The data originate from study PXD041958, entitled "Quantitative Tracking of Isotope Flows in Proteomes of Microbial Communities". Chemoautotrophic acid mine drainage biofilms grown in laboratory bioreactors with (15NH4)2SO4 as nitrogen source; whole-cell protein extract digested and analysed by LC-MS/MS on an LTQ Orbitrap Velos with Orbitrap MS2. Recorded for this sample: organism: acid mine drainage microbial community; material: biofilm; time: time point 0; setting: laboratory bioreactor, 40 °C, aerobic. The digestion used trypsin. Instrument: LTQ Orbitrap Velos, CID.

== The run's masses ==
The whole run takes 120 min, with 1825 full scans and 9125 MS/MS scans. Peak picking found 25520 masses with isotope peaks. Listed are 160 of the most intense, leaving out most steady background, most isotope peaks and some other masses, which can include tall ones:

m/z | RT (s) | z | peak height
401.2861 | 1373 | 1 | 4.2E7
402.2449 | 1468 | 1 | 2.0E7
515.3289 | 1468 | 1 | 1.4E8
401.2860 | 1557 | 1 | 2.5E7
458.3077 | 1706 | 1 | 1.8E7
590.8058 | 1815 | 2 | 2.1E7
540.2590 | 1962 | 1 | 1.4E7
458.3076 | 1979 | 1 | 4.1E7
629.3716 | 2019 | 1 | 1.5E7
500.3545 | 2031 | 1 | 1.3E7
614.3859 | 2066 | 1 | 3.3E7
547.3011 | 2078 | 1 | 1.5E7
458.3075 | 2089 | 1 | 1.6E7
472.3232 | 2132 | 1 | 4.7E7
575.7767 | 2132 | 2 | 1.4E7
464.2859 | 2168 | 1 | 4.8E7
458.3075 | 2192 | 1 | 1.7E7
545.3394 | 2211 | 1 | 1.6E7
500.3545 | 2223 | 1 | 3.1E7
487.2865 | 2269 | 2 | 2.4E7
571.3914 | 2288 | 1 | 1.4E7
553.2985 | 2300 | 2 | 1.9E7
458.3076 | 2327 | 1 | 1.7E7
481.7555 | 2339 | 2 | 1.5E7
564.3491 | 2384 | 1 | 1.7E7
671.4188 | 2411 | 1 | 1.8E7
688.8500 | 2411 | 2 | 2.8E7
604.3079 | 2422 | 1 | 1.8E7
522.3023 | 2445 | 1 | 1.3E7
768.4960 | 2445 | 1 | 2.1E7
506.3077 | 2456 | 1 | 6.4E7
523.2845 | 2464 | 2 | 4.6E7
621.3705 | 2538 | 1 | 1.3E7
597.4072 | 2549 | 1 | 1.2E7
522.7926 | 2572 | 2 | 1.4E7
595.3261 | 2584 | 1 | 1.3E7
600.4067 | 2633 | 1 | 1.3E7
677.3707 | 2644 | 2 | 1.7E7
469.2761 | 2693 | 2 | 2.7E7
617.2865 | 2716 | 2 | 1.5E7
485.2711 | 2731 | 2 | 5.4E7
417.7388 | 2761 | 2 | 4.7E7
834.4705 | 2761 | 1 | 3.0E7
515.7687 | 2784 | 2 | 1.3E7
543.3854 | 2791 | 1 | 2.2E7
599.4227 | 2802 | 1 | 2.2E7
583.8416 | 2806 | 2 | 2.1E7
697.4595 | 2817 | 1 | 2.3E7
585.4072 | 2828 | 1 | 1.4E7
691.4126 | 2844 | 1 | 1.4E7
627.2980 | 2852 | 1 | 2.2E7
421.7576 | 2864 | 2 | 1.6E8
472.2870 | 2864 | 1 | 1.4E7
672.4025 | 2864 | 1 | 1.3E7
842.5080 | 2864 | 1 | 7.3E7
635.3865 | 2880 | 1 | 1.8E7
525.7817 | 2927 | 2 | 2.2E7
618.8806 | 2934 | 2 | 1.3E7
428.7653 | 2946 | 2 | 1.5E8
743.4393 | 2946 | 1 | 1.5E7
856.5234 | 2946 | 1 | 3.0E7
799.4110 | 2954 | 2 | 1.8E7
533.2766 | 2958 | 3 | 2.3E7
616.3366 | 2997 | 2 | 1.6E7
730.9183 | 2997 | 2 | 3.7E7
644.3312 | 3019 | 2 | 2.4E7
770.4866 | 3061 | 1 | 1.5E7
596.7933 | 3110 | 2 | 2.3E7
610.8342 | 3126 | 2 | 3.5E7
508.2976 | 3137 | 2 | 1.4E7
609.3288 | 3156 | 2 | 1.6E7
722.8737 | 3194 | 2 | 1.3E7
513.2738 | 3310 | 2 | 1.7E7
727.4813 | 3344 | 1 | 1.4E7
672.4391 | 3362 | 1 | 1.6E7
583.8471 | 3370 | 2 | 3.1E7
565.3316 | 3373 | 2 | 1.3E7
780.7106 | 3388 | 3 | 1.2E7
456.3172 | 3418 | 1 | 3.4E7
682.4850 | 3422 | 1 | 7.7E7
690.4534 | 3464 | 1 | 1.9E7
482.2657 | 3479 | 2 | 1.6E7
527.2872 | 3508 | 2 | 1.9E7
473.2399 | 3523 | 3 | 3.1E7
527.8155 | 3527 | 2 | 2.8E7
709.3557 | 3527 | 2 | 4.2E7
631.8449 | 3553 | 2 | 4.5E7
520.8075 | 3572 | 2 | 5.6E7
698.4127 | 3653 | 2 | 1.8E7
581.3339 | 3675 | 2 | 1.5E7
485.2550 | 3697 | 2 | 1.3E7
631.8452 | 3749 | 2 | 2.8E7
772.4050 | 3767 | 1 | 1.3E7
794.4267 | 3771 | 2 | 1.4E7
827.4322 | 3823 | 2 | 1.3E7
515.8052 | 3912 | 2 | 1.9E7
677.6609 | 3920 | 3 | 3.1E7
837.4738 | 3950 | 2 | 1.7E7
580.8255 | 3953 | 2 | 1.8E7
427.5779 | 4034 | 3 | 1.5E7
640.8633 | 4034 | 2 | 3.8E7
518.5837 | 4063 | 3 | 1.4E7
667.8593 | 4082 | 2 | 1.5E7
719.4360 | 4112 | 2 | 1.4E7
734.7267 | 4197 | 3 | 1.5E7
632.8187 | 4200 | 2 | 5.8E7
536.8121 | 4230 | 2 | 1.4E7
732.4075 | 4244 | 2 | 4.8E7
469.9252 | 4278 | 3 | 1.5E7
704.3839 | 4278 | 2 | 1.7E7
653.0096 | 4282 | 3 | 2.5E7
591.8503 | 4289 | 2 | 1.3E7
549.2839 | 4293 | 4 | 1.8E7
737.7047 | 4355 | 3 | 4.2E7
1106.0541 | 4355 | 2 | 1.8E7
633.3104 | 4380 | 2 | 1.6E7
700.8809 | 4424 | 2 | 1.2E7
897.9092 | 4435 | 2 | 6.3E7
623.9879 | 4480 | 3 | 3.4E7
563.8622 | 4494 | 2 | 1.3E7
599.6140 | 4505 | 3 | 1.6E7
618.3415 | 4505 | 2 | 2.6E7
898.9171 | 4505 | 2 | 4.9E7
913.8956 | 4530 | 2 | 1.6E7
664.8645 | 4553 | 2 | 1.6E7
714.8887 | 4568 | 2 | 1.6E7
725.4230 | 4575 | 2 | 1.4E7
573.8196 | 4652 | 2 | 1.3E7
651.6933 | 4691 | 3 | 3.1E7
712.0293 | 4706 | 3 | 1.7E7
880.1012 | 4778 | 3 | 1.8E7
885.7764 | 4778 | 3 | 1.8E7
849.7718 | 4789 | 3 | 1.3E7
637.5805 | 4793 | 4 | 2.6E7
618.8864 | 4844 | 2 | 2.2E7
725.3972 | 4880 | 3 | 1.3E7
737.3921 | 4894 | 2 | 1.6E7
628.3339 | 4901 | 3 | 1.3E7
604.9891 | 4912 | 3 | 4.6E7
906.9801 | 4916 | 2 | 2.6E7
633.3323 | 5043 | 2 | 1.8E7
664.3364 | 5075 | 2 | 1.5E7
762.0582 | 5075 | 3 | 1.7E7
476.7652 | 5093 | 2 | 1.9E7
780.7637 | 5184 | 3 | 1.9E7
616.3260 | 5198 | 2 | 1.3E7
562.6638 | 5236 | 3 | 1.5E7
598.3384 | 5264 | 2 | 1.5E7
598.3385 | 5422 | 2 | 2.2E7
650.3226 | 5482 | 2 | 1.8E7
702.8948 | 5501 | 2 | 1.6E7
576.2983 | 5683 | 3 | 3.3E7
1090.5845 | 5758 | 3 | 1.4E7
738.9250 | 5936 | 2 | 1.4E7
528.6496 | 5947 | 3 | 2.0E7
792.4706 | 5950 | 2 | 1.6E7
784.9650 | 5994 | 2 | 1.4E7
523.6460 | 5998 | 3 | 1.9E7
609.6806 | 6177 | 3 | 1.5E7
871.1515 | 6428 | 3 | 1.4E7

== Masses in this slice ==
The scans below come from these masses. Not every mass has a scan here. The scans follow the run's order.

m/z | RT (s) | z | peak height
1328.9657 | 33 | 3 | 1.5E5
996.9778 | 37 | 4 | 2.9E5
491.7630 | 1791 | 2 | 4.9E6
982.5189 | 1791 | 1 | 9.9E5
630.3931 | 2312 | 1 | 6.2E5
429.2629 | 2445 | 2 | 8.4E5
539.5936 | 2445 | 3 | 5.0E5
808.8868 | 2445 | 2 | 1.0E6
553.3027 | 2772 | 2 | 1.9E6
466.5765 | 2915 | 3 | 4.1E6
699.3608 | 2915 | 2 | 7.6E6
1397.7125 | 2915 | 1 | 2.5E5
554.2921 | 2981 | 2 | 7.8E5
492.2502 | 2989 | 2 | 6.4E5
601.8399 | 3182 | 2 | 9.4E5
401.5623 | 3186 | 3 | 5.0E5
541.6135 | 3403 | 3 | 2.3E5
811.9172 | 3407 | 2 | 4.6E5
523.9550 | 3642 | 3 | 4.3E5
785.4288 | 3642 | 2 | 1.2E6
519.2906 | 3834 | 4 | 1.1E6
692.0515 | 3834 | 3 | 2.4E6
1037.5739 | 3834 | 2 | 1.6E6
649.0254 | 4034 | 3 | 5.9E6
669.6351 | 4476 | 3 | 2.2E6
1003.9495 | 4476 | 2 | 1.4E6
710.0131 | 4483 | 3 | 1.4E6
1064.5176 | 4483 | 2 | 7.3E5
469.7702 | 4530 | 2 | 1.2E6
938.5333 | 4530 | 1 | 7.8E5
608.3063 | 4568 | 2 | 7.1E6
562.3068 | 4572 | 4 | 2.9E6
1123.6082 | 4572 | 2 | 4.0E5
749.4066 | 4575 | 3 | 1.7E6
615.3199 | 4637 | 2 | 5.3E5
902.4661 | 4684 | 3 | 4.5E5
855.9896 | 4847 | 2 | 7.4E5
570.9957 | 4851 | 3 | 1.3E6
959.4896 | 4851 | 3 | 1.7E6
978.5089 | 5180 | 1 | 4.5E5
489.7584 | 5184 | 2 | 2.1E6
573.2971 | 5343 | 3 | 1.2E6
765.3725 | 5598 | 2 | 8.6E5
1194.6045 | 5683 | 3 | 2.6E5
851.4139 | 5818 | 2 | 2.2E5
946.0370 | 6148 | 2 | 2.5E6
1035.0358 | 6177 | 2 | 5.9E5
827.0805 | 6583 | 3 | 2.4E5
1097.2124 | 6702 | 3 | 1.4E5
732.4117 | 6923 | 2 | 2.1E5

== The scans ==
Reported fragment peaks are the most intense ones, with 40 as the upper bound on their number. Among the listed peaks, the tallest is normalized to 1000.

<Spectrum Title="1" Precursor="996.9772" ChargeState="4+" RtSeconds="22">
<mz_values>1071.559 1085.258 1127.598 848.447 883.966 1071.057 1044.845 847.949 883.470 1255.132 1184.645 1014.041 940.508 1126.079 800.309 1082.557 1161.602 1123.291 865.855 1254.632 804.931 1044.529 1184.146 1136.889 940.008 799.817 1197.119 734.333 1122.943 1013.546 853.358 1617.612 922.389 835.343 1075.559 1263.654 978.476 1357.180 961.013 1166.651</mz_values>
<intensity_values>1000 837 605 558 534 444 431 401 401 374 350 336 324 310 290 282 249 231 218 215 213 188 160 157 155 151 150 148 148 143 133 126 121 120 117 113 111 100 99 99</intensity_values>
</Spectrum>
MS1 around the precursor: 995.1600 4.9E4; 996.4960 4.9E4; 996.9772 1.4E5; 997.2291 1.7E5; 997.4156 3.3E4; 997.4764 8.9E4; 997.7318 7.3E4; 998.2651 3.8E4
Call: STN[+0.9840]GDTYLGGDDFDSALIDFIASSYLQEAGIDLKKDK picked at isotope +1
Certainty: possible
Alternatives: none
Matched peaks:
* 847.95 = y15^2+
* 883.47 = y16^2+
* 940.01 = y17^2+
* 1013.55 = y18^2+
* 1071.06 = y19^2+
* 1127.60 = y20^2+
* 1184.15 = y21^2+
* 1044.53 = y29^3+
* 853.36 = b8
* 1617.61 = b16
* 835.34 = b8-H2O
* 848.45 = y15^2+ 13C
* 883.97 = y16^2+ 13C
* 940.51 = y17^2+ 13C
* 1014.04 = y18^2+ 13C
* 1071.56 = y19^2+ 13C
* 1184.65 = y21^2+ 13C

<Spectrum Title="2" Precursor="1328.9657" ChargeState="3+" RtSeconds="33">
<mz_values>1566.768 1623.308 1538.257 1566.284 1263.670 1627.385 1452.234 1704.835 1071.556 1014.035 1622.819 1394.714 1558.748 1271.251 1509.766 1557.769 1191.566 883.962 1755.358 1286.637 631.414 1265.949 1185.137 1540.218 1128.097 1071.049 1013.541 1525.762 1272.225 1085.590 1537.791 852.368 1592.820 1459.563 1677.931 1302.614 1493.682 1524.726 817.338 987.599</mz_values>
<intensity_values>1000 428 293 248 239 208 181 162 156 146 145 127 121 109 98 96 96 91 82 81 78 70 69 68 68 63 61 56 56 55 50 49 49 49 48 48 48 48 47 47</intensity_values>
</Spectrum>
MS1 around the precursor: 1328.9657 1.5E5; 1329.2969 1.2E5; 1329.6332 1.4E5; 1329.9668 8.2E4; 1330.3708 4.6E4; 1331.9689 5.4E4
Call: STNGDTYLGGDDFDSALIDFIASSYLQ[+0.9840]EAGIDLKKDK picked at isotope +1
Certainty: likely
Alternatives: STN[+0.9840]GDTYLGGDDFDSALIDFIASSYLQ[+0.9840]EAGIDLKKDK, unlikely
A deamidated peptide is hard to tell from a heavier isotope of the unmodified one.
Matched peaks (first sequence):
* 631.41 = y5
* 987.60 = y9
* 883.96 = y16^2+
* 1014.04 = y18^2+
* 1071.56 = y19^2+
* 1128.10 = y20^2+
* 1263.67 = y23^2+
* 1394.71 = y25^2+
* 1452.23 = y26^2+
* 1509.77 = y27^2+
* 1538.26 = y28^2+
* 1566.77 = y29^2+
* 1623.31 = y30^2+
* 1704.84 = y31^2+
* 1755.36 = y32^2+
* 1265.95 = y35^3+
* 852.37 = b8
* 1557.77 = y29-H2O^2+

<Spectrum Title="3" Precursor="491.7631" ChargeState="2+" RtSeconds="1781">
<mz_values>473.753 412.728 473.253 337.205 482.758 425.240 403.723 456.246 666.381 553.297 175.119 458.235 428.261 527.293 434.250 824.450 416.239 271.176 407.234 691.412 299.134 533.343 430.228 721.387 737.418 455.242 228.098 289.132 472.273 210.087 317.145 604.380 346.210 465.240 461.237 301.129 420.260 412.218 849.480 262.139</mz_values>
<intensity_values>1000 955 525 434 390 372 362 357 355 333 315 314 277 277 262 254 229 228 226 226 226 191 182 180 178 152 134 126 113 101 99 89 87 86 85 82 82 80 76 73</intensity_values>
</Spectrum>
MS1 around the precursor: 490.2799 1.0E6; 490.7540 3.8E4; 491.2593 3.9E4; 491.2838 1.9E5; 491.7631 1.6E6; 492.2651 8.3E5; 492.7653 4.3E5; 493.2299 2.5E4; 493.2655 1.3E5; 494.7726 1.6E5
Call: ASSAIKYKD
Certainty: confident
Alternatives: none
Matched peaks:
* 262.14 = y2
* 553.30 = y4
* 666.38 = y5
* 737.42 = y6
* 824.45 = y7
* 412.73 = y7^2+
* 456.25 = y8^2+
* 317.15 = b4
* 430.23 = b5
* 721.39 = b7
* 849.48 = b8
* 425.24 = b8^2+
* 403.72 = y7-H2O^2+
* 228.10 = b3-H2O
* 299.13 = b4-H2O
* 412.22 = b5-H2O
* 416.24 = b8-H2O^2+
* 482.76 = p-H2O^2+
* 420.26 = int. KYK
* 533.34 = int. IKYK

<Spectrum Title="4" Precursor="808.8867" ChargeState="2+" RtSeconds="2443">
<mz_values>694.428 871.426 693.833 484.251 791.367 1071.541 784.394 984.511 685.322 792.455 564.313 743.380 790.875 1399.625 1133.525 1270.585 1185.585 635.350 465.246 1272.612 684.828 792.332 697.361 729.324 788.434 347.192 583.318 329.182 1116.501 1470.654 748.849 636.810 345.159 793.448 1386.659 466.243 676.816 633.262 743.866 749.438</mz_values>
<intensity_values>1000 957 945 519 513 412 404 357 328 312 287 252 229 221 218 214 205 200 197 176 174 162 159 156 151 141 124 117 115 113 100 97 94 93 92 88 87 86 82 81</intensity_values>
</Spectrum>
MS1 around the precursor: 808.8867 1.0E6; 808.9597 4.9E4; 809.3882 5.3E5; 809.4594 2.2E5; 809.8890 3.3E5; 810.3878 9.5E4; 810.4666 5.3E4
Call: MVNSNSLSSNVHEAK
Certainty: confident
Alternatives: none
Matched peaks:
* 347.19 = y3
* 484.25 = y4
* 583.32 = y5
* 697.36 = y6
* 784.39 = y7
* 871.43 = y8
* 984.51 = y9
* 1071.54 = y10
* 1185.59 = y11
* 1272.61 = y12
* 636.81 = y12^2+
* 1386.66 = y13
* 693.83 = y13^2+
* 345.16 = b3
* 633.26 = b6
* 1133.53 = b11
* 1270.59 = b12
* 1399.63 = b13
* 1470.65 = b14
* 329.18 = y3-H2O
* 466.24 = y4-H2O
* 684.83 = y13-H2O^2+
* 685.32 = y13-NH3^2+
* 729.32 = b7-NH3
* 1116.50 = b11-NH3

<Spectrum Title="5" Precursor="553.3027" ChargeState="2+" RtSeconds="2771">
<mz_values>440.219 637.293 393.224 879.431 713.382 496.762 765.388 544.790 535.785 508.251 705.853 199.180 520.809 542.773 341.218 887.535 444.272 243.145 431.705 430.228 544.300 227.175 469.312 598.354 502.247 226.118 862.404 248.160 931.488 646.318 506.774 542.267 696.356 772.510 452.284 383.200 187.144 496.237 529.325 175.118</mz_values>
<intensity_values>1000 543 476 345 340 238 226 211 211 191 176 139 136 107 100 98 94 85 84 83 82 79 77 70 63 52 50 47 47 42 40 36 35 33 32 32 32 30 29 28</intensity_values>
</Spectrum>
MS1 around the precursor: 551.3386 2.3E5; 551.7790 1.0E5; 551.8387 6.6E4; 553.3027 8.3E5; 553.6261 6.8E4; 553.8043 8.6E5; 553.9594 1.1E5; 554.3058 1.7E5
Call: LLNKEDFAR
Certainty: confident
Alternatives: none
Matched peaks:
* 175.12 = y1
* 393.22 = y3
* 508.25 = y4
* 637.29 = y5
* 765.39 = y6
* 383.20 = y6^2+
* 879.43 = y7
* 440.22 = y7^2+
* 496.76 = y8^2+
* 227.18 = b2
* 341.22 = b3
* 469.31 = b4
* 598.35 = b5
* 713.38 = b6
* 931.49 = b8
* 862.40 = y7-NH3
* 431.71 = y7-NH3^2+
* 452.28 = b4-NH3
* 696.36 = b6-NH3
* 199.18 = a2
* 544.30 = p-H2O^2+
* 544.79 = p-NH3^2+
* 243.15 = int. NK

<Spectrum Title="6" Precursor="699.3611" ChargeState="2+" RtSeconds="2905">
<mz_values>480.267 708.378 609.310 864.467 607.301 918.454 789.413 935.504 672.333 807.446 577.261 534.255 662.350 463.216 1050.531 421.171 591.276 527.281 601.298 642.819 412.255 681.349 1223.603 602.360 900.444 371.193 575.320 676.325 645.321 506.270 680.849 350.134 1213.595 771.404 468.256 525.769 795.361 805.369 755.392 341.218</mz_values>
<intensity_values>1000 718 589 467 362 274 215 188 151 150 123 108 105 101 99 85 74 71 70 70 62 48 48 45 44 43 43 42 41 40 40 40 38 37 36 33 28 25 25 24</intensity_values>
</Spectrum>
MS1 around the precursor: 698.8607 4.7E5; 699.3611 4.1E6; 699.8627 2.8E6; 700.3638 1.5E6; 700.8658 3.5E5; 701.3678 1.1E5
Call: IAYDAGVVEPHAR
Certainty: confident
Alternatives: none
Matched peaks:
* 480.27 = y4
* 609.31 = y5
* 708.38 = y6
* 807.45 = y7
* 864.47 = y8
* 935.50 = y9
* 468.26 = y9^2+
* 1050.53 = y10
* 525.77 = y10^2+
* 1213.60 = y11
* 607.30 = y11^2+
* 642.82 = y12^2+
* 463.22 = b4
* 534.26 = b5
* 591.28 = b6
* 789.41 = b8
* 918.45 = b9
* 1223.60 = b12
* 672.33 = b7-H2O
* 771.40 = b8-H2O
* 900.44 = b9-H2O
* 350.13 = int. AYD
* 421.17 = int. AYDA

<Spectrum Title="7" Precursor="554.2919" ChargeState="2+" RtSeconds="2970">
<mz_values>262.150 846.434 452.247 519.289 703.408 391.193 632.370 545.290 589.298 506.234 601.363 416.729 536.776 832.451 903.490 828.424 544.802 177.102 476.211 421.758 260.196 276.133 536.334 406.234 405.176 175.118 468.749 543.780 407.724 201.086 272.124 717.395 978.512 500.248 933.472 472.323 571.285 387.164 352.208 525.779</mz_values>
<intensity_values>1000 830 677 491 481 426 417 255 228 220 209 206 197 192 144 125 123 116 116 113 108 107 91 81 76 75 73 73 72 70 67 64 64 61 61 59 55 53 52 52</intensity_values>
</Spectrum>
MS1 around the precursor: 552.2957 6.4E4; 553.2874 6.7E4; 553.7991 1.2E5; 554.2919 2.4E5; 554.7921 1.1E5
Call: GFAEALKESR
Certainty: confident
Alternatives: none
Matched peaks:
* 175.12 = y1
* 262.15 = y2
* 391.19 = y3
* 519.29 = y4
* 632.37 = y5
* 703.41 = y6
* 352.21 = y6^2+
* 832.45 = y7
* 416.73 = y7^2+
* 903.49 = y8
* 452.25 = y8^2+
* 525.78 = y9^2+
* 276.13 = b3
* 405.18 = b4
* 476.21 = b5
* 589.30 = b6
* 717.40 = b7
* 846.43 = b8
* 933.47 = b9
* 407.72 = y7-H2O^2+
* 387.16 = b4-H2O
* 571.29 = b6-H2O
* 828.42 = b8-H2O
* 177.10 = a2
* 545.29 = p-H2O^2+
* 201.09 = int. AE
* 272.12 = int. AEA

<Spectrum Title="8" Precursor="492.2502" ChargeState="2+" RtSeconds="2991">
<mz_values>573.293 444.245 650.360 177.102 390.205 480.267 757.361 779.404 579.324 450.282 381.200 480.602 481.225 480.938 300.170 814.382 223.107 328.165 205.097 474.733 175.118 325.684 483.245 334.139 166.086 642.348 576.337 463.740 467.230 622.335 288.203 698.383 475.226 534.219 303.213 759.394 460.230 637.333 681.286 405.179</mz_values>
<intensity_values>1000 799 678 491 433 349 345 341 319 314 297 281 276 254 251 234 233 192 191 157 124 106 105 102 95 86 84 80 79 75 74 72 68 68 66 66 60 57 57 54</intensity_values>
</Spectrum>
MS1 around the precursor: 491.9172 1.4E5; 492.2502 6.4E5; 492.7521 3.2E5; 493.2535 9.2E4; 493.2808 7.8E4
Call: GFEAEFKR
Certainty: confident
Alternatives: none
Matched peaks:
* 175.12 = y1
* 303.21 = y2
* 450.28 = y3
* 579.32 = y4
* 650.36 = y5
* 325.68 = y5^2+
* 779.40 = y6
* 390.21 = y6^2+
* 463.74 = y7^2+
* 205.10 = b2
* 334.14 = b3
* 405.18 = b4
* 534.22 = b5
* 681.29 = b6
* 381.20 = y6-H2O^2+
* 177.10 = a2
* 483.25 = p-H2O^2+

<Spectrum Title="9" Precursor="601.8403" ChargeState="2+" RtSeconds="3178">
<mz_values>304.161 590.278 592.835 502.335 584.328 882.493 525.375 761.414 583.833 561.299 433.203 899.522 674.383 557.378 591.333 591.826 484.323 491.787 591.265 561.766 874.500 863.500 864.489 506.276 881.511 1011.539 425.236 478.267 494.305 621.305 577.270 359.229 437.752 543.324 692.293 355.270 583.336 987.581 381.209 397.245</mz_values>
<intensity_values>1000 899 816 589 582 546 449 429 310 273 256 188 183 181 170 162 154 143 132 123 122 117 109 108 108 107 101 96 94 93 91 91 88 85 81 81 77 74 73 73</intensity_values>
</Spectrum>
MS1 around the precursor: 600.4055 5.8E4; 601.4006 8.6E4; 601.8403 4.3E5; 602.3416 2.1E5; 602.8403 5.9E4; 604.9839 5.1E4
Call: QSLLSLKEER
Certainty: confident
Alternatives: none
Matched peaks:
* 304.16 = y2
* 433.20 = y3
* 561.30 = y4
* 674.38 = y5
* 761.41 = y6
* 381.21 = y6^2+
* 874.50 = y7
* 437.75 = y7^2+
* 987.58 = y8
* 899.52 = b8
* 425.24 = b4-NH3
* 881.51 = b8-H2O
* 882.49 = b8-NH3
* 1011.54 = b9-NH3
* 592.84 = p-H2O^2+

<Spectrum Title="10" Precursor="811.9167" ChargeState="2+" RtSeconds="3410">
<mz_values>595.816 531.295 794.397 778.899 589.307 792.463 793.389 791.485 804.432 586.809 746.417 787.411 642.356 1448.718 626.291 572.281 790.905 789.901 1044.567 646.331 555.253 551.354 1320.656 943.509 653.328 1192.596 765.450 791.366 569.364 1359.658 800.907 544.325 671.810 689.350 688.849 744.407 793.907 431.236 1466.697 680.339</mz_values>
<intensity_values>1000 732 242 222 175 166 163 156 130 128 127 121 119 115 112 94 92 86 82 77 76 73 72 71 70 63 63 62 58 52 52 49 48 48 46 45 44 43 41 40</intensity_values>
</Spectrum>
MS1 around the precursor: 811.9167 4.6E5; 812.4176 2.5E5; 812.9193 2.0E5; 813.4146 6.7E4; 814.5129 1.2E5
Call: VFADETRPYLQGAR
Certainty: confident
Alternatives: none
Matched peaks:
* 431.24 = y4
* 544.33 = y5
* 804.43 = y7
* 531.30 = y9^2+
* 595.82 = y10^2+
* 653.33 = y11^2+
* 688.85 = y12^2+
* 1192.60 = b10
* 1320.66 = b11
* 689.35 = b12^2+
* 1448.72 = b13
* 787.41 = y7-NH3
* 943.51 = y8-NH3
* 1044.57 = y9-NH3
* 586.81 = y10-H2O^2+
* 1359.66 = b12-H2O
* 680.34 = b12-H2O^2+

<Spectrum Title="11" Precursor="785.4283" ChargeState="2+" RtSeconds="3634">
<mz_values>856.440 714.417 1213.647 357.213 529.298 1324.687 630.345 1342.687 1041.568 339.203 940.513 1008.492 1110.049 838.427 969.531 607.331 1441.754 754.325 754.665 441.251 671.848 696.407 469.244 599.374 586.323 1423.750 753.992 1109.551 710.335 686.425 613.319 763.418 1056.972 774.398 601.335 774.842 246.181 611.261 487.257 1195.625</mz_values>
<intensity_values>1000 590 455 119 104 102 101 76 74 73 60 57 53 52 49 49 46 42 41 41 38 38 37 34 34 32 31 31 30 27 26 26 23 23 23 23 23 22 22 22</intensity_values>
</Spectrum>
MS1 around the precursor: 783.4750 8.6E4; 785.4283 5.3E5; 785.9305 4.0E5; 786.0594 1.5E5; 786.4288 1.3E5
Call: KVEPFIPQ[+0.9840]TPGEVK
Certainty: confident
Alternatives: none
Matched peaks:
* 246.18 = y2
* 529.30 = y5
* 630.35 = y6
* 856.44 = y8
* 969.53 = y9
* 1213.65 = y11
* 607.33 = y11^2+
* 1342.69 = y12
* 671.85 = y12^2+
* 1441.75 = y13
* 357.21 = b3
* 601.34 = b5
* 714.42 = b6
* 940.51 = b8
* 1041.57 = b9
* 1195.63 = b11
* 1324.69 = b12
* 1423.75 = b13
* 613.32 = y6-NH3
* 838.43 = y8-H2O
* 339.20 = b3-H2O
* 696.41 = b6-H2O
* 686.43 = a6
* 487.26 = int. EPFI

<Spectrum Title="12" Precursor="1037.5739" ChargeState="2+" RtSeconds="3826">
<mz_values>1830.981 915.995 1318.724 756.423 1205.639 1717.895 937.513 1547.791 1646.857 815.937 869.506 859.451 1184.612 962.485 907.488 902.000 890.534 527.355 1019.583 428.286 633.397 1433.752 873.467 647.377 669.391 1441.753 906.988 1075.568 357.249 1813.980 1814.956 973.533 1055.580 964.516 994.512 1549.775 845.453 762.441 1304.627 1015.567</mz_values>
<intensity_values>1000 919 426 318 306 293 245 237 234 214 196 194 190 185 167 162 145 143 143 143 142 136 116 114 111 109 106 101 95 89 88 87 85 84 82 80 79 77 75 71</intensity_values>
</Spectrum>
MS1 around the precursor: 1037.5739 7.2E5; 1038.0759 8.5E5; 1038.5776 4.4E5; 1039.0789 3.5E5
Call: TVKVVNDLGEEKEYIIPK
Certainty: confident
Alternatives: none
Matched peaks:
* 357.25 = y3
* 633.40 = y5
* 762.44 = y6
* 890.53 = y7
* 1019.58 = y8
* 1205.64 = y10
* 1318.72 = y11
* 1433.75 = y12
* 1547.79 = y13
* 1646.86 = y14
* 873.47 = y15^2+
* 937.51 = y16^2+
* 428.29 = b4
* 527.36 = b5
* 756.42 = b7
* 869.51 = b8
* 1055.58 = b10
* 1184.61 = b11
* 1441.75 = b13
* 1717.90 = b15
* 859.45 = b15^2+
* 1830.98 = b16
* 916.00 = b16^2+
* 964.52 = b17^2+
* 906.99 = b16-H2O^2+
* 907.49 = b16-NH3^2+

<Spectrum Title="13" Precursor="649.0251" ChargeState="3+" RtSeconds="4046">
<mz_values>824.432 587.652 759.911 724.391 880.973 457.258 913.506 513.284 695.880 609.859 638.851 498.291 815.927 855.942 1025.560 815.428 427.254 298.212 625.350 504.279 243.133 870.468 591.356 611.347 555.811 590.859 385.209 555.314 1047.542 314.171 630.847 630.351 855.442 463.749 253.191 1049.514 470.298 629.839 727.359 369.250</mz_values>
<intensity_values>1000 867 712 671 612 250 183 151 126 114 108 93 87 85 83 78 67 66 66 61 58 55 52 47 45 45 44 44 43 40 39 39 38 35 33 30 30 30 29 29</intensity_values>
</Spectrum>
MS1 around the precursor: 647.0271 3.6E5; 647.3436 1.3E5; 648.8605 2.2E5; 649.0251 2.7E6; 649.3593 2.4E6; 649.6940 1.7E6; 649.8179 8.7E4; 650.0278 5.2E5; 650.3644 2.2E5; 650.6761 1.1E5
Call: ALIEAGGDPEKAYEILKK
Certainty: probable
Alternatives: none
Matched peaks:
* 609.86 = y10^2+
* 695.88 = y12^2+
* 724.39 = y13^2+
* 759.91 = y14^2+
* 824.43 = y15^2+
* 880.97 = y16^2+
* 587.65 = y16^3+
* 625.35 = y17^3+
* 298.21 = b3
* 427.25 = b4
* 498.29 = b5
* 555.31 = b6
* 727.36 = b8
* 815.43 = y15-H2O^2+
* 470.30 = a5
* 243.13 = int. IE
* 314.17 = int. IEA
* 815.93 = y15-H2O^2+ 13C

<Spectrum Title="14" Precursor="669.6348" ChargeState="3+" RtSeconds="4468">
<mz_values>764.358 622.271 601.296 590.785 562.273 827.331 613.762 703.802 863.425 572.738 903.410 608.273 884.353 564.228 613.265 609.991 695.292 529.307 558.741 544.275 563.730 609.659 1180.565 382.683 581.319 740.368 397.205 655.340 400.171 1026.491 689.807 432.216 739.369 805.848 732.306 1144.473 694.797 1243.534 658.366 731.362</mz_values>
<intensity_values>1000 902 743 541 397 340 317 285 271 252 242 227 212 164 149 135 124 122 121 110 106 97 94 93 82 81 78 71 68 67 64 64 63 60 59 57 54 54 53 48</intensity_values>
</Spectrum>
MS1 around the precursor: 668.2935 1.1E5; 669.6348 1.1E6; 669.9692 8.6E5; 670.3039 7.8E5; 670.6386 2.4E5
Call: NSDEHMIGPYVYGFSYK
Certainty: confident
Alternatives: none
Matched peaks:
* 397.21 = y3
* 544.28 = y4
* 601.30 = y5
* 764.36 = y6
* 382.68 = y6^2+
* 863.43 = y7
* 432.22 = y7^2+
* 1026.49 = y8
* 562.27 = y9^2+
* 1180.57 = y10
* 590.79 = y10^2+
* 903.41 = y15^2+
* 827.33 = b7
* 884.35 = b8
* 1144.47 = b10
* 572.74 = b10^2+
* 1243.53 = b11
* 622.27 = b11^2+
* 703.80 = b12^2+
* 805.85 = b14^2+
* 563.73 = b10-H2O^2+
* 564.23 = b10-NH3^2+
* 613.27 = b11-H2O^2+
* 613.76 = b11-NH3^2+
* 694.80 = b12-H2O^2+
* 695.29 = b12-NH3^2+

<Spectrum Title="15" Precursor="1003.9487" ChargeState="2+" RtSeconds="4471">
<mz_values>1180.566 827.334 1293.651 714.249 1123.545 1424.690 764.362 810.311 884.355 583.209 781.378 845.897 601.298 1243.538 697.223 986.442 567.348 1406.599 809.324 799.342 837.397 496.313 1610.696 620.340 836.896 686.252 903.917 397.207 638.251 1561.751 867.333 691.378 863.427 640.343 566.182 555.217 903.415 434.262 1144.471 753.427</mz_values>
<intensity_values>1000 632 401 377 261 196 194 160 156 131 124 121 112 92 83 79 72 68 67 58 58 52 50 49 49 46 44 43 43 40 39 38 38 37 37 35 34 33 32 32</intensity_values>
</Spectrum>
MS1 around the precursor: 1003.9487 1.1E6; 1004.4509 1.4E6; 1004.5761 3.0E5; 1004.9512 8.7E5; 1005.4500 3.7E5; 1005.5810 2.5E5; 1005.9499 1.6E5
Same neutral mass as scan 14, at another charge and at about the same time. Shared peaks include scan 14's b10, b11, y3, y5, y6, y7, y10 and y15^2+.
Call: NSDEHMIGPYVYGFSYK
Certainty: confident
Alternatives: none
Matched peaks:
* 397.21 = y3
* 601.30 = y5
* 764.36 = y6
* 863.43 = y7
* 1123.55 = y9
* 1180.57 = y10
* 1293.65 = y11
* 1424.69 = y12
* 1561.75 = y13
* 781.38 = y13^2+
* 845.90 = y14^2+
* 903.42 = y15^2+
* 583.21 = b5
* 714.25 = b6
* 827.33 = b7
* 884.36 = b8
* 1144.47 = b10
* 1243.54 = b11
* 1406.60 = b12
* 1610.70 = b14
* 836.90 = y14-H2O^2+
* 566.18 = b5-NH3
* 697.22 = b6-NH3
* 809.32 = b7-H2O
* 810.31 = b7-NH3
* 867.33 = b8-NH3
* 555.22 = a5
* 686.25 = a6
* 799.34 = a7
* 837.40 = y14-H2O^2+ 13C
* 903.92 = y15^2+ 13C

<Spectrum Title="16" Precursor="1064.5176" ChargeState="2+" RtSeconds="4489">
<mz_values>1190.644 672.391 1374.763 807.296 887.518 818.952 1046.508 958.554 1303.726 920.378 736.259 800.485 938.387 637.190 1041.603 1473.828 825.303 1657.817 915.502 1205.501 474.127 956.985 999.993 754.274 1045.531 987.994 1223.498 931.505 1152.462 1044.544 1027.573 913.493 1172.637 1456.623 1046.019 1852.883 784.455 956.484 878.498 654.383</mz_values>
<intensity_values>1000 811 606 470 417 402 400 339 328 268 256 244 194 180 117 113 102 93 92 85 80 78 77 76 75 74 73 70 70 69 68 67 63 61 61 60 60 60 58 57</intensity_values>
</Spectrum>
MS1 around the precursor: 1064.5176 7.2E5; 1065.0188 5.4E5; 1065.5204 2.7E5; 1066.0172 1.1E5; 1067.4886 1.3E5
Call: ESGCDYVAIMTASKPSLVEK
Certainty: confident
Alternatives: none
Matched peaks:
* 672.39 = y6
* 800.49 = y7
* 887.52 = y8
* 958.55 = y9
* 1190.64 = y11
* 1303.73 = y12
* 1374.76 = y13
* 1473.83 = y14
* 818.95 = y15^2+
* 956.48 = y18^2+
* 999.99 = y19^2+
* 754.27 = b7
* 825.30 = b8
* 938.39 = b9
* 1852.88 = b18
* 654.38 = y6-H2O
* 1172.64 = y11-H2O
* 474.13 = b5-H2O
* 637.19 = b6-H2O
* 736.26 = b7-H2O
* 807.30 = b8-H2O
* 920.38 = b9-H2O
* 1152.46 = b11-H2O
* 1223.50 = b12-H2O
* 956.99 = y18^2+ 13C

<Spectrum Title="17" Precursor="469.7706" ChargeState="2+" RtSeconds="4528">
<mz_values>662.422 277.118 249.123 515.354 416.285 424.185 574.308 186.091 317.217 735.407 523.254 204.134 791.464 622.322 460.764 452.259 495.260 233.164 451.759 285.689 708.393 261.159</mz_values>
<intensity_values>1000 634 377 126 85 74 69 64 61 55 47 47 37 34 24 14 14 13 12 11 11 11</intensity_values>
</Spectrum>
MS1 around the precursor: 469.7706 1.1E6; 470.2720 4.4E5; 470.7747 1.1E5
Call: FEFVVIGK
Certainty: confident
Alternatives: none
Matched peaks:
* 204.13 = y2
* 317.22 = y3
* 416.29 = y4
* 515.35 = y5
* 662.42 = y6
* 791.46 = y7
* 277.12 = b2
* 424.19 = b3
* 523.25 = b4
* 622.32 = b5
* 735.41 = b6
* 249.12 = a2
* 495.26 = a4
* 460.76 = p-H2O^2+

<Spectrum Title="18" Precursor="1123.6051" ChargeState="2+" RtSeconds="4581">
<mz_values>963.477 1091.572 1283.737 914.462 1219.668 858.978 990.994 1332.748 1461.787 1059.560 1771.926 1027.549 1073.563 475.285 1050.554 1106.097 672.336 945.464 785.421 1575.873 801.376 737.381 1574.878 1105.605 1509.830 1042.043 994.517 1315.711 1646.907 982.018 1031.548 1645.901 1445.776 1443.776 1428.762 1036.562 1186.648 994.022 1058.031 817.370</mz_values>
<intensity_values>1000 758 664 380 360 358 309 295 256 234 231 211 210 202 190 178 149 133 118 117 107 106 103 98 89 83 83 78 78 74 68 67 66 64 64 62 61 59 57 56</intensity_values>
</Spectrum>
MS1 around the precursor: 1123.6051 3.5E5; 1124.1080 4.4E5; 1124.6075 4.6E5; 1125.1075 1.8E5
Call: IAVMDAALEIKKPEFDTNLK
Certainty: confident
Alternatives: none
Matched peaks:
* 475.29 = y4
* 737.38 = y6
* 963.48 = y8
* 1091.57 = y9
* 1219.67 = y10
* 1332.75 = y11
* 1461.79 = y12
* 1574.88 = y13
* 1645.90 = y14
* 858.98 = y15^2+
* 982.02 = y17^2+
* 1031.55 = y18^2+
* 672.34 = b7
* 785.42 = b8
* 914.46 = b9
* 1027.55 = b10
* 1283.74 = b12
* 1509.83 = b14
* 1771.93 = b16
* 1050.55 = b19^2+
* 945.46 = y8-H2O
* 1073.56 = y9-H2O
* 1315.71 = y11-NH3
* 1443.78 = y12-H2O
* 1042.04 = b19-NH3^2+
* 1575.87 = y13 13C
* 1646.91 = y14 13C

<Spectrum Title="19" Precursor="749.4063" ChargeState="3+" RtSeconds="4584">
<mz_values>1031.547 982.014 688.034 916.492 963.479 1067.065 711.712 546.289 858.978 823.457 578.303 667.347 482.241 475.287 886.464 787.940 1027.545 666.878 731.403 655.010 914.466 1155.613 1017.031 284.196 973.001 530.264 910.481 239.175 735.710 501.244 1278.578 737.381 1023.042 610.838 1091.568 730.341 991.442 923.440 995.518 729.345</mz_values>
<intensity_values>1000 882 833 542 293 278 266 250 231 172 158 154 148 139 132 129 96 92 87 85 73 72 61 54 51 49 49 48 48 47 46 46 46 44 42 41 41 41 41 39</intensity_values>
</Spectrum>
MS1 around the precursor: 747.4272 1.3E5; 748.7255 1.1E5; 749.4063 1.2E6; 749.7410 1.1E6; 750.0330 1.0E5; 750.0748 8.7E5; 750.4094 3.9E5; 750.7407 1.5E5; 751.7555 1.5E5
The same neutral mass as scan 18, in a different charge state and at about the same time. Shared peaks include scan 18's b10, y4, y6, y8, y9, y15^2+, y17^2+ and y18^2+.
Call: IAVMDAALEIKKPEFDTNLK
Certainty: confident
Alternatives: none
Matched peaks:
* 475.29 = y4
* 737.38 = y6
* 963.48 = y8
* 482.24 = y8^2+
* 1091.57 = y9
* 546.29 = y9^2+
* 666.88 = y11^2+
* 731.40 = y12^2+
* 787.94 = y13^2+
* 823.46 = y14^2+
* 858.98 = y15^2+
* 916.49 = y16^2+
* 982.01 = y17^2+
* 655.01 = y17^3+
* 1031.55 = y18^2+
* 688.03 = y18^3+
* 1067.07 = y19^2+
* 711.71 = y19^3+
* 284.20 = b3
* 530.26 = b5
* 914.47 = b9
* 1027.55 = b10
* 886.46 = b16^2+
* 973.00 = y17-H2O^2+
* 1023.04 = y18-NH3^2+

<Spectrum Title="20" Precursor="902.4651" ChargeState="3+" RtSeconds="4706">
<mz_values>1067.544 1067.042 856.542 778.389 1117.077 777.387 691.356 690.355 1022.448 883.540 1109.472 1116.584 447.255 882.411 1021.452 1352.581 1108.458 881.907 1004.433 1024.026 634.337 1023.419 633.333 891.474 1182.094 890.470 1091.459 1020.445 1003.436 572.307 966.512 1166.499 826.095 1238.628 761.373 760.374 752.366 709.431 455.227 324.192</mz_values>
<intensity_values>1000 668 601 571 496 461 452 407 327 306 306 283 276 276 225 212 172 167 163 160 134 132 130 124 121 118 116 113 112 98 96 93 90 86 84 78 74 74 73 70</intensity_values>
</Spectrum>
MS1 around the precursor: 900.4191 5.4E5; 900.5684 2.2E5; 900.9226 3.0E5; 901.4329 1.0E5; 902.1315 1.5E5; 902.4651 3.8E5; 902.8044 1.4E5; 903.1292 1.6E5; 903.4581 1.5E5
Call: EVLMVSDENGVVYATADKPLAVEVR picked at isotope +1
Certainty: possible
Alternatives: none
Matched peaks:
* 1067.04 = y20^2+
* 1116.58 = y21^2+
* 1182.09 = y22^2+
* 1238.63 = y23^2+
* 826.10 = y23^3+
* 572.31 = b5
* 324.19 = b3-H2O
* 455.23 = b4-H2O
* 1067.54 = y20^2+ 13C
* 1117.08 = y21^2+ 13C

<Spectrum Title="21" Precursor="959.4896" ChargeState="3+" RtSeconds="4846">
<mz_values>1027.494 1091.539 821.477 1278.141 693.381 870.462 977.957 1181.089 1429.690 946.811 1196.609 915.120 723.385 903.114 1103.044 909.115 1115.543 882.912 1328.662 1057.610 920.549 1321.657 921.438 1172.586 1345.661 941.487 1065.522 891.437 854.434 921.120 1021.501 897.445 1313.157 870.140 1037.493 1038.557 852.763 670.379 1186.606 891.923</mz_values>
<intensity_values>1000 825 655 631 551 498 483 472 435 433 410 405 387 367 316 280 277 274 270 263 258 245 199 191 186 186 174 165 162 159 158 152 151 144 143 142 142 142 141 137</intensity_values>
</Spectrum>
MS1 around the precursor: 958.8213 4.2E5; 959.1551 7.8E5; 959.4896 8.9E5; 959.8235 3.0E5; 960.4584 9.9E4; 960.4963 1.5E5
Call: AIESLGVPRDFEDSTAEHVKPLYSTI picked at isotope +2
Certainty: probable
Alternatives: none
Matched peaks:
* 693.38 = y6
* 821.48 = y7
* 920.55 = y8
* 1057.61 = y9
* 723.39 = y13^2+
* 1103.04 = y19^2+
* 1181.09 = y21^2+
* 854.43 = y23^3+
* 1345.66 = y24^2+
* 897.45 = y24^3+
* 670.38 = b7
* 1038.56 = b10
* 1429.69 = b13
* 977.96 = b18^2+
* 1027.49 = b19^2+
* 1091.54 = b20^2+
* 1196.61 = b22^2+
* 1278.14 = b23^2+
* 1321.66 = b24^2+

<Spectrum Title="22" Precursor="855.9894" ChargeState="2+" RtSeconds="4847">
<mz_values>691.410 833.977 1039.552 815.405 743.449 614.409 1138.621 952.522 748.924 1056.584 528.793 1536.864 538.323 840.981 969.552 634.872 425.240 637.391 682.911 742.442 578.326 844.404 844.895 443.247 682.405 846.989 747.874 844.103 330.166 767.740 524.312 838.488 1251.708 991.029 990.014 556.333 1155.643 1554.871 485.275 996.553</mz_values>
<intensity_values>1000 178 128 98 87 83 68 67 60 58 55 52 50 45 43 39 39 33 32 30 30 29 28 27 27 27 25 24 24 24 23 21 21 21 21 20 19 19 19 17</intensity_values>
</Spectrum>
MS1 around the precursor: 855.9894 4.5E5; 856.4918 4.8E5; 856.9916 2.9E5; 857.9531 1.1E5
Call: TIDLLVSPEELAVRR
Certainty: confident
Alternatives: none
Matched peaks:
* 614.41 = y5
* 743.45 = y6
* 969.55 = y8
* 485.28 = y8^2+
* 1056.58 = y9
* 528.79 = y9^2+
* 1155.64 = y10
* 578.33 = y10^2+
* 634.87 = y11^2+
* 691.41 = y12^2+
* 748.92 = y13^2+
* 330.17 = b3
* 443.25 = b4
* 556.33 = b5
* 742.44 = b7
* 1536.86 = b14
* 952.52 = y8-NH3
* 1039.55 = y9-NH3
* 1138.62 = y10-NH3
* 1251.71 = y11-NH3
* 682.41 = y12-H2O^2+
* 425.24 = b4-H2O
* 538.32 = b5-H2O
* 637.39 = b6-H2O
* 846.99 = p-H2O^2+
* 682.91 = y12-H2O^2+ 13C

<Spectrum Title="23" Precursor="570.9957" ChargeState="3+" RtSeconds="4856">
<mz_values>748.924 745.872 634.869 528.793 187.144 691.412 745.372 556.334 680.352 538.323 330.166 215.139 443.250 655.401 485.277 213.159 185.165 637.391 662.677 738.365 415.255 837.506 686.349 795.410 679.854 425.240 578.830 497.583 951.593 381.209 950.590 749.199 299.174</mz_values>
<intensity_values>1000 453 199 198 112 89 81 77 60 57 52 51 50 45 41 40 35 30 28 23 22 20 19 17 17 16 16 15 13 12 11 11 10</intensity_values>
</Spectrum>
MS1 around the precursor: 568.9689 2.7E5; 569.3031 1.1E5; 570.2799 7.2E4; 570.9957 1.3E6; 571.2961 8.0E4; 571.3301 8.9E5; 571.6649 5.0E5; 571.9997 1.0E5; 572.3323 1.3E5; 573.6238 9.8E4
The same neutral mass as scan 22, in a different charge state and at about the same time. Shared peaks include scan 22's b3, b4, b5, y8^2+, y9^2+, y11^2+, y12^2+ and y13^2+.
Call: TIDLLVSPEELAVRR
Certainty: probable
Alternatives: none
Matched peaks:
* 485.28 = y8^2+
* 528.79 = y9^2+
* 634.87 = y11^2+
* 691.41 = y12^2+
* 748.92 = y13^2+
* 215.14 = b2
* 330.17 = b3
* 443.25 = b4
* 556.33 = b5
* 655.40 = b6
* 425.24 = b4-H2O
* 538.32 = b5-H2O
* 637.39 = b6-H2O
* 187.14 = a2
* 415.26 = a4
* 185.17 = int. LV-CO
* 213.16 = int. LV

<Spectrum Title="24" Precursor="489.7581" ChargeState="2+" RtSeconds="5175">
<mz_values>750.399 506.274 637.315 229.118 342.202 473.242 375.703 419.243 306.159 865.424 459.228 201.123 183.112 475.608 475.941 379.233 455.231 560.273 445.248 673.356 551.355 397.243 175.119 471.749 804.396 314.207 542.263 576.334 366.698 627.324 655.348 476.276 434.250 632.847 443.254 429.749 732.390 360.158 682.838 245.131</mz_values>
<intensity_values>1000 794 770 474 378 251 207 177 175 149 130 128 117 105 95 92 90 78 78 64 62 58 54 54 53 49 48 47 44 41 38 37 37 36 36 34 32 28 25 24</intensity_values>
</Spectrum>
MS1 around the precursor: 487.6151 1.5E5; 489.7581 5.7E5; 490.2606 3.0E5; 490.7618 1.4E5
Call: IDIMSLMR
Certainty: confident
Alternatives: none
Matched peaks:
* 175.12 = y1
* 306.16 = y2
* 419.24 = y3
* 506.27 = y4
* 637.32 = y5
* 750.40 = y6
* 375.70 = y6^2+
* 865.42 = y7
* 229.12 = b2
* 342.20 = b3
* 473.24 = b4
* 560.27 = b5
* 673.36 = b6
* 804.40 = b7
* 732.39 = y6-H2O
* 366.70 = y6-H2O^2+
* 455.23 = b4-H2O
* 542.26 = b5-H2O
* 655.35 = b6-H2O
* 201.12 = a2
* 314.21 = a3
* 445.25 = a4
* 245.13 = int. IM
* 360.16 = int. DIM

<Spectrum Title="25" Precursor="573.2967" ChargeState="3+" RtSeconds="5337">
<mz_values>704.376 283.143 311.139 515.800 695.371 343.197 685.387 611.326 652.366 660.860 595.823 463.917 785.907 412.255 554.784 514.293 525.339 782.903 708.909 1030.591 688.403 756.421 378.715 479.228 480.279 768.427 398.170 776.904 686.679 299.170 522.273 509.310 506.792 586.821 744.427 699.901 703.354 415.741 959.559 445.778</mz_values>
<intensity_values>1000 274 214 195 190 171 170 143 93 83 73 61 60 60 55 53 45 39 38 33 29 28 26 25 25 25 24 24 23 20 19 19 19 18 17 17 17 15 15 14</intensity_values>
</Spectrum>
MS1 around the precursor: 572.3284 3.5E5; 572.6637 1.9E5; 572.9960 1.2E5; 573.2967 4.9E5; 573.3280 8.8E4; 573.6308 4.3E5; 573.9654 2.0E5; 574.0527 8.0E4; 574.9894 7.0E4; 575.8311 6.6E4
Call: FYSVIYDAIEDVRK
Certainty: probable
Alternatives: none
Matched peaks:
* 415.74 = y7^2+
* 554.78 = y9^2+
* 611.33 = y10^2+
* 660.86 = y11^2+
* 704.38 = y12^2+
* 785.91 = y13^2+
* 311.14 = b2
* 398.17 = b3
* 695.37 = y12-H2O^2+
* 776.90 = y13-H2O^2+
* 479.23 = b4-H2O
* 283.14 = a2

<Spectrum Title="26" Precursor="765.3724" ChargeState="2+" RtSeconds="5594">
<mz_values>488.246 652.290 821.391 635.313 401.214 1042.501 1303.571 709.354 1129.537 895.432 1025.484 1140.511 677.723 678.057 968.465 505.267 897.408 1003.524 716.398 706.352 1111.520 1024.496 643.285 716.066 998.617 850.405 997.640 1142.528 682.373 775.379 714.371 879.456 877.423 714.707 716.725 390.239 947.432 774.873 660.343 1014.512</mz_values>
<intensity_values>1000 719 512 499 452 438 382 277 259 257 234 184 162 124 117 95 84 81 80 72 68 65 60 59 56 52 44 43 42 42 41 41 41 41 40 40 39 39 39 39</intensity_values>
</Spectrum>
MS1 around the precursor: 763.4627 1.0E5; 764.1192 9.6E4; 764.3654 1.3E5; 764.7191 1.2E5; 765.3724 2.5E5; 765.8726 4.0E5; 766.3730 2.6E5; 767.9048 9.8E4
Call: LIYN[+0.9840]GFWFSPER
Certainty: confident
Alternatives: none
Matched peaks:
* 401.21 = y3
* 488.25 = y4
* 635.31 = y5
* 821.39 = y6
* 968.47 = y7
* 1025.48 = y8
* 1140.51 = y9
* 1303.57 = y10
* 652.29 = y10^2+
* 390.24 = b3
* 505.27 = b4
* 709.35 = b6
* 895.43 = b7
* 1042.50 = b8
* 1129.54 = b9
* 643.29 = y10-H2O^2+
* 877.42 = b7-H2O
* 1024.50 = b8-H2O
* 1111.52 = b9-H2O
* 1014.51 = a8

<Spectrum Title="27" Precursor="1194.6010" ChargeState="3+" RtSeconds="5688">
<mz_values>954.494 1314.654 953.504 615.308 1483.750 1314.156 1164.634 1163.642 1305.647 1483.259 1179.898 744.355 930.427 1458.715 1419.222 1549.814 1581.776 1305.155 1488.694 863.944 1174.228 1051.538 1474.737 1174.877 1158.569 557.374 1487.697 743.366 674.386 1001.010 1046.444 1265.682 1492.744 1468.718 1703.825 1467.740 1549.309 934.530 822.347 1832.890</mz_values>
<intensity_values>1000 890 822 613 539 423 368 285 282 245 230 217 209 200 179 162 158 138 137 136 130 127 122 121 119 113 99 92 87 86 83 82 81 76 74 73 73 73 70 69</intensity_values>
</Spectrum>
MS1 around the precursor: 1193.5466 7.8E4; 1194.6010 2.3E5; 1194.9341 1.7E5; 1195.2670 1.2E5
Call: SYTMPFYSGLKQNGVVLINSDTPIPLQ[+0.9840]PDEVR picked at isotope +2
Certainty: likely
Alternatives: SYTMPFYSGLKQNGVVLIN[+0.9840]SDTPIPLQPDEVR picked at isotope +2, unlikely
Matched peaks (first sequence):
* 615.31 = y5
* 744.36 = y6
* 954.49 = y8
* 1164.63 = y10
* 1265.68 = y11
* 1467.74 = y13
* 1581.78 = y14
* 1549.31 = y28^2+
* 1483.26 = b27^2+
* 1305.16 = b24-NH3^2+
* 1474.74 = b27-NH3^2+
* 1305.65 = b24-NH3^2+ 13C
* 1483.75 = b27^2+ 13C
* 1549.81 = y28^2+ 13C

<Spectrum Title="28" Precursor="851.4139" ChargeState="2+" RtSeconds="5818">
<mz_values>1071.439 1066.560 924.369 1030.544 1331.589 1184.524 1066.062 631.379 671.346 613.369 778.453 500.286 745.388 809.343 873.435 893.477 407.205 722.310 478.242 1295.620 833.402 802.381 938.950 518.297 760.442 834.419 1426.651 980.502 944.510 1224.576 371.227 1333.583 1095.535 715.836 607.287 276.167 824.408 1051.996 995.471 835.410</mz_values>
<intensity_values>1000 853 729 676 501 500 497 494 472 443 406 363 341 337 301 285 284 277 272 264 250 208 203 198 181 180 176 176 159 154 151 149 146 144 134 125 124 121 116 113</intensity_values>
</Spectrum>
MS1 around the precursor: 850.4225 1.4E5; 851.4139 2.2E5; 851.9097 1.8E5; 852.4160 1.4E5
Call: unidentified

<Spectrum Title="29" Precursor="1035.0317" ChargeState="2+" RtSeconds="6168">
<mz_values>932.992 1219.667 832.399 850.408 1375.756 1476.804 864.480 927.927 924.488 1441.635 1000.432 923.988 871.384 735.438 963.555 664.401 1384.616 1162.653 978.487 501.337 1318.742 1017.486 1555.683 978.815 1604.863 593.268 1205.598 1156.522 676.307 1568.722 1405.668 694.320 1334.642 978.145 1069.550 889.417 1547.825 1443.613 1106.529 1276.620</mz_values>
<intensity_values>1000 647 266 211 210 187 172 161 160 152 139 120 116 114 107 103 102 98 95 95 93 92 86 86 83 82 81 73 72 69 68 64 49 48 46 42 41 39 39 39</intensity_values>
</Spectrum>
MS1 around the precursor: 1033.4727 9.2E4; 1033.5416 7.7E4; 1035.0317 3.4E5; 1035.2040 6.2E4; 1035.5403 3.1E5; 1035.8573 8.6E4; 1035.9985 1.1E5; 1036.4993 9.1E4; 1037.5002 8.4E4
Call: GFPYGATGVGQAVEAYLQLK
Certainty: probable
Alternatives: none
Matched peaks:
* 501.34 = y4
* 664.40 = y5
* 735.44 = y6
* 864.48 = y7
* 963.56 = y8
* 1162.65 = y10
* 1219.67 = y11
* 1318.74 = y12
* 1375.76 = y13
* 1476.80 = y14
* 1547.83 = y15
* 1604.86 = y16
* 932.99 = y18^2+
* 593.27 = b6
* 694.32 = b7
* 850.41 = b9
* 1106.53 = b12
* 1205.60 = b13
* 1334.64 = b14
* 1405.67 = b15
* 1568.72 = b16
* 923.99 = y18-H2O^2+
* 924.49 = y18-NH3^2+
* 676.31 = b7-H2O
* 832.40 = b9-H2O
* 889.42 = b10-H2O
* 1017.49 = b11-H2O

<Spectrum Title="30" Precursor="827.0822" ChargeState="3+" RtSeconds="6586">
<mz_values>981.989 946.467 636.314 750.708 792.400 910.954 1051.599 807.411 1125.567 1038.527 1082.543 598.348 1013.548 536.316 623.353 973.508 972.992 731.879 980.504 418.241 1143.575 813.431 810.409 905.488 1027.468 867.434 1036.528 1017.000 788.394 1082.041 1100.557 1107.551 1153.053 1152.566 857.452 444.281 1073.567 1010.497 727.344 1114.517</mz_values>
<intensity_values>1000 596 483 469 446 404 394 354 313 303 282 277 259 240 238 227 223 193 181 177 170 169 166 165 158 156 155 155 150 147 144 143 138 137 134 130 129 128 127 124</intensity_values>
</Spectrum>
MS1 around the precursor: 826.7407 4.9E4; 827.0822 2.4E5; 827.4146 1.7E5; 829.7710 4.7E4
Call: DLSSLAASDLHELMNLHEVLDR picked at isotope +1
Certainty: probable
Alternatives: none
Matched peaks:
* 867.43 = y14^2+
* 910.95 = y15^2+
* 946.47 = y16^2+
* 981.99 = y17^2+
* 1082.04 = y19^2+
* 1125.57 = y20^2+
* 750.71 = y20^3+
* 1038.53 = b19^2+
* 1152.57 = b21^2+
* 972.99 = y17-H2O^2+
* 1143.58 = b21-H2O^2+
* 1082.54 = y19^2+ 13C

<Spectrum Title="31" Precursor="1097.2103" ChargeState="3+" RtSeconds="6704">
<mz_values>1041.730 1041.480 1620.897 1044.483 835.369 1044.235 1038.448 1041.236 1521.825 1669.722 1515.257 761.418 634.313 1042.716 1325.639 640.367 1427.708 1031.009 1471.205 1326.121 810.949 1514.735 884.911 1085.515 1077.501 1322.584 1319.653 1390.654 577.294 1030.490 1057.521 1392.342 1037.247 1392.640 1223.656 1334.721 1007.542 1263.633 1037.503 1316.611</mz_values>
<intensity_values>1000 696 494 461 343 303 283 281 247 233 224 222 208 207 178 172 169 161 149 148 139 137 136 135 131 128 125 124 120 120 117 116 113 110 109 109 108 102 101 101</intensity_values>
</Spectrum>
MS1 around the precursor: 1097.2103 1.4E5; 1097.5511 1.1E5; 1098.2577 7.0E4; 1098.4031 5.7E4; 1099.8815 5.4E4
Call: AGGVILEPIMNVEVVVPEEYLGDTMGDLSSR
Certainty: possible
Alternatives: none
Matched peaks:
* 577.29 = y5
* 634.31 = y6
* 1038.45 = y10
* 1669.72 = y15
* 835.37 = y15^2+
* 884.91 = y16^2+
* 1325.64 = y24^2+
* 640.37 = b7
* 1521.83 = b15
* 1620.90 = b16
* 1316.61 = y24-H2O^2+

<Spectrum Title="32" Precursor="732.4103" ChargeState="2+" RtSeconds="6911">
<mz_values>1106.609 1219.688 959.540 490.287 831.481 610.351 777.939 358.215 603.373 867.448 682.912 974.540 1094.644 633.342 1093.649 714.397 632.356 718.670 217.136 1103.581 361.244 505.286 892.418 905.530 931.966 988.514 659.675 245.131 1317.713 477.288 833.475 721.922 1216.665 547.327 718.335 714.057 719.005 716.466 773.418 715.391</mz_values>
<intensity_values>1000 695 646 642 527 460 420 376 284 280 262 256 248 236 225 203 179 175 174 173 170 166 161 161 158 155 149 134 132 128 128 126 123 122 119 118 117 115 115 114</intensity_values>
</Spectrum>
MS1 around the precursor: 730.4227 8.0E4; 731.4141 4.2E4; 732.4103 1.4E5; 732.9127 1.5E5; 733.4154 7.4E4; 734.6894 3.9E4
Call: MLLFQDILELTK
Certainty: confident
Alternatives: none
Matched peaks:
* 361.24 = y3
* 490.29 = y4
* 603.37 = y5
* 831.48 = y7
* 959.54 = y8
* 1106.61 = y9
* 1219.69 = y10
* 610.35 = y10^2+
* 245.13 = b2
* 358.22 = b3
* 505.29 = b4
* 633.34 = b5
* 974.54 = b8
* 1103.58 = b9
* 1216.67 = b10
* 1317.71 = b11
* 217.14 = a2
* 477.29 = a4

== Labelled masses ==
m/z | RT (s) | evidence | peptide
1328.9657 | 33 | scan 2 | STNGDTYLGGDDFDSALIDFIASSYLQ[+0.9840]EAGIDLKKDK picked at isotope +1 (uncertain)
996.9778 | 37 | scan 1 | STN[+0.9840]GDTYLGGDDFDSALIDFIASSYLQEAGIDLKKDK picked at isotope +1 (uncertain)
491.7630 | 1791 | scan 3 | ASSAIKYKD
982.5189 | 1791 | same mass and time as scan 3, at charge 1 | ASSAIKYKD
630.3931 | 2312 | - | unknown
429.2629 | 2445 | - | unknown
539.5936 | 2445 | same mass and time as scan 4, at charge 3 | MVNSNSLSSNVHEAK
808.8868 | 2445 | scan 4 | MVNSNSLSSNVHEAK
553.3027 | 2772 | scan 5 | LLNKEDFAR
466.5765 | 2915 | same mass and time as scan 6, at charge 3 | IAYDAGVVEPHAR
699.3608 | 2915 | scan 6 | IAYDAGVVEPHAR
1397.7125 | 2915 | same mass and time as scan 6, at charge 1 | IAYDAGVVEPHAR
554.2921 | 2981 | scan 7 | GFAEALKESR
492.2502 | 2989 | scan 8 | GFEAEFKR
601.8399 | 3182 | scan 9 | QSLLSLKEER
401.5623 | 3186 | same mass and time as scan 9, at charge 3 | QSLLSLKEER
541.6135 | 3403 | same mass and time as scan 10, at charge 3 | VFADETRPYLQGAR
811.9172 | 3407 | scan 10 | VFADETRPYLQGAR
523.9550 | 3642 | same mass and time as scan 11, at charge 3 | KVEPFIPQ[+0.9840]TPGEVK
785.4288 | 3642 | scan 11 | KVEPFIPQ[+0.9840]TPGEVK
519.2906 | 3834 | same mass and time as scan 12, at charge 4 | TVKVVNDLGEEKEYIIPK
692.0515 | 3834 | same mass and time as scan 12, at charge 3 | TVKVVNDLGEEKEYIIPK
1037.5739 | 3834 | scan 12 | TVKVVNDLGEEKEYIIPK
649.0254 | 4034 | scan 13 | ALIEAGGDPEKAYEILKK
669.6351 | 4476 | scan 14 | NSDEHMIGPYVYGFSYK
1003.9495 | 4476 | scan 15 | NSDEHMIGPYVYGFSYK
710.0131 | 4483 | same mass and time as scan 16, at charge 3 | ESGCDYVAIMTASKPSLVEK
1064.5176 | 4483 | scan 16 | ESGCDYVAIMTASKPSLVEK
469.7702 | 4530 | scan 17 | FEFVVIGK
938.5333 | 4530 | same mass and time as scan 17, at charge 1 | FEFVVIGK
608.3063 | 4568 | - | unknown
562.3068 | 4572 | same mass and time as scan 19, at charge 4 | IAVMDAALEIKKPEFDTNLK
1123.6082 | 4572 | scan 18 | IAVMDAALEIKKPEFDTNLK
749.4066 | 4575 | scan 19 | IAVMDAALEIKKPEFDTNLK
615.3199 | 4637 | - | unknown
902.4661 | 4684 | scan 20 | EVLMVSDENGVVYATADKPLAVEVR picked at isotope +1 (uncertain)
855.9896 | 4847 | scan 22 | TIDLLVSPEELAVRR
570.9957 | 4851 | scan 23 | TIDLLVSPEELAVRR
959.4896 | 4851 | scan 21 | AIESLGVPRDFEDSTAEHVKPLYSTI picked at isotope +2
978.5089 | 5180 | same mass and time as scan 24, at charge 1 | IDIMSLMR
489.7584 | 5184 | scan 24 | IDIMSLMR
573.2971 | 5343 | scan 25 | FYSVIYDAIEDVRK
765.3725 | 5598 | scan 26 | LIYN[+0.9840]GFWFSPER
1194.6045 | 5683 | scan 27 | SYTMPFYSGLKQNGVVLINSDTPIPLQ[+0.9840]PDEVR picked at isotope +2 (uncertain)
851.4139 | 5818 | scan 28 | unknown
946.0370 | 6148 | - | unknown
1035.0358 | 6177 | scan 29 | GFPYGATGVGQAVEAYLQLK
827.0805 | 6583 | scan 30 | DLSSLAASDLHELMNLHEVLDR picked at isotope +1
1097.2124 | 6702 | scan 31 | AGGVILEPIMNVEVVVPEEYLGDTMGDLSSR (uncertain)
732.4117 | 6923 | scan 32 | MLLFQDILELTK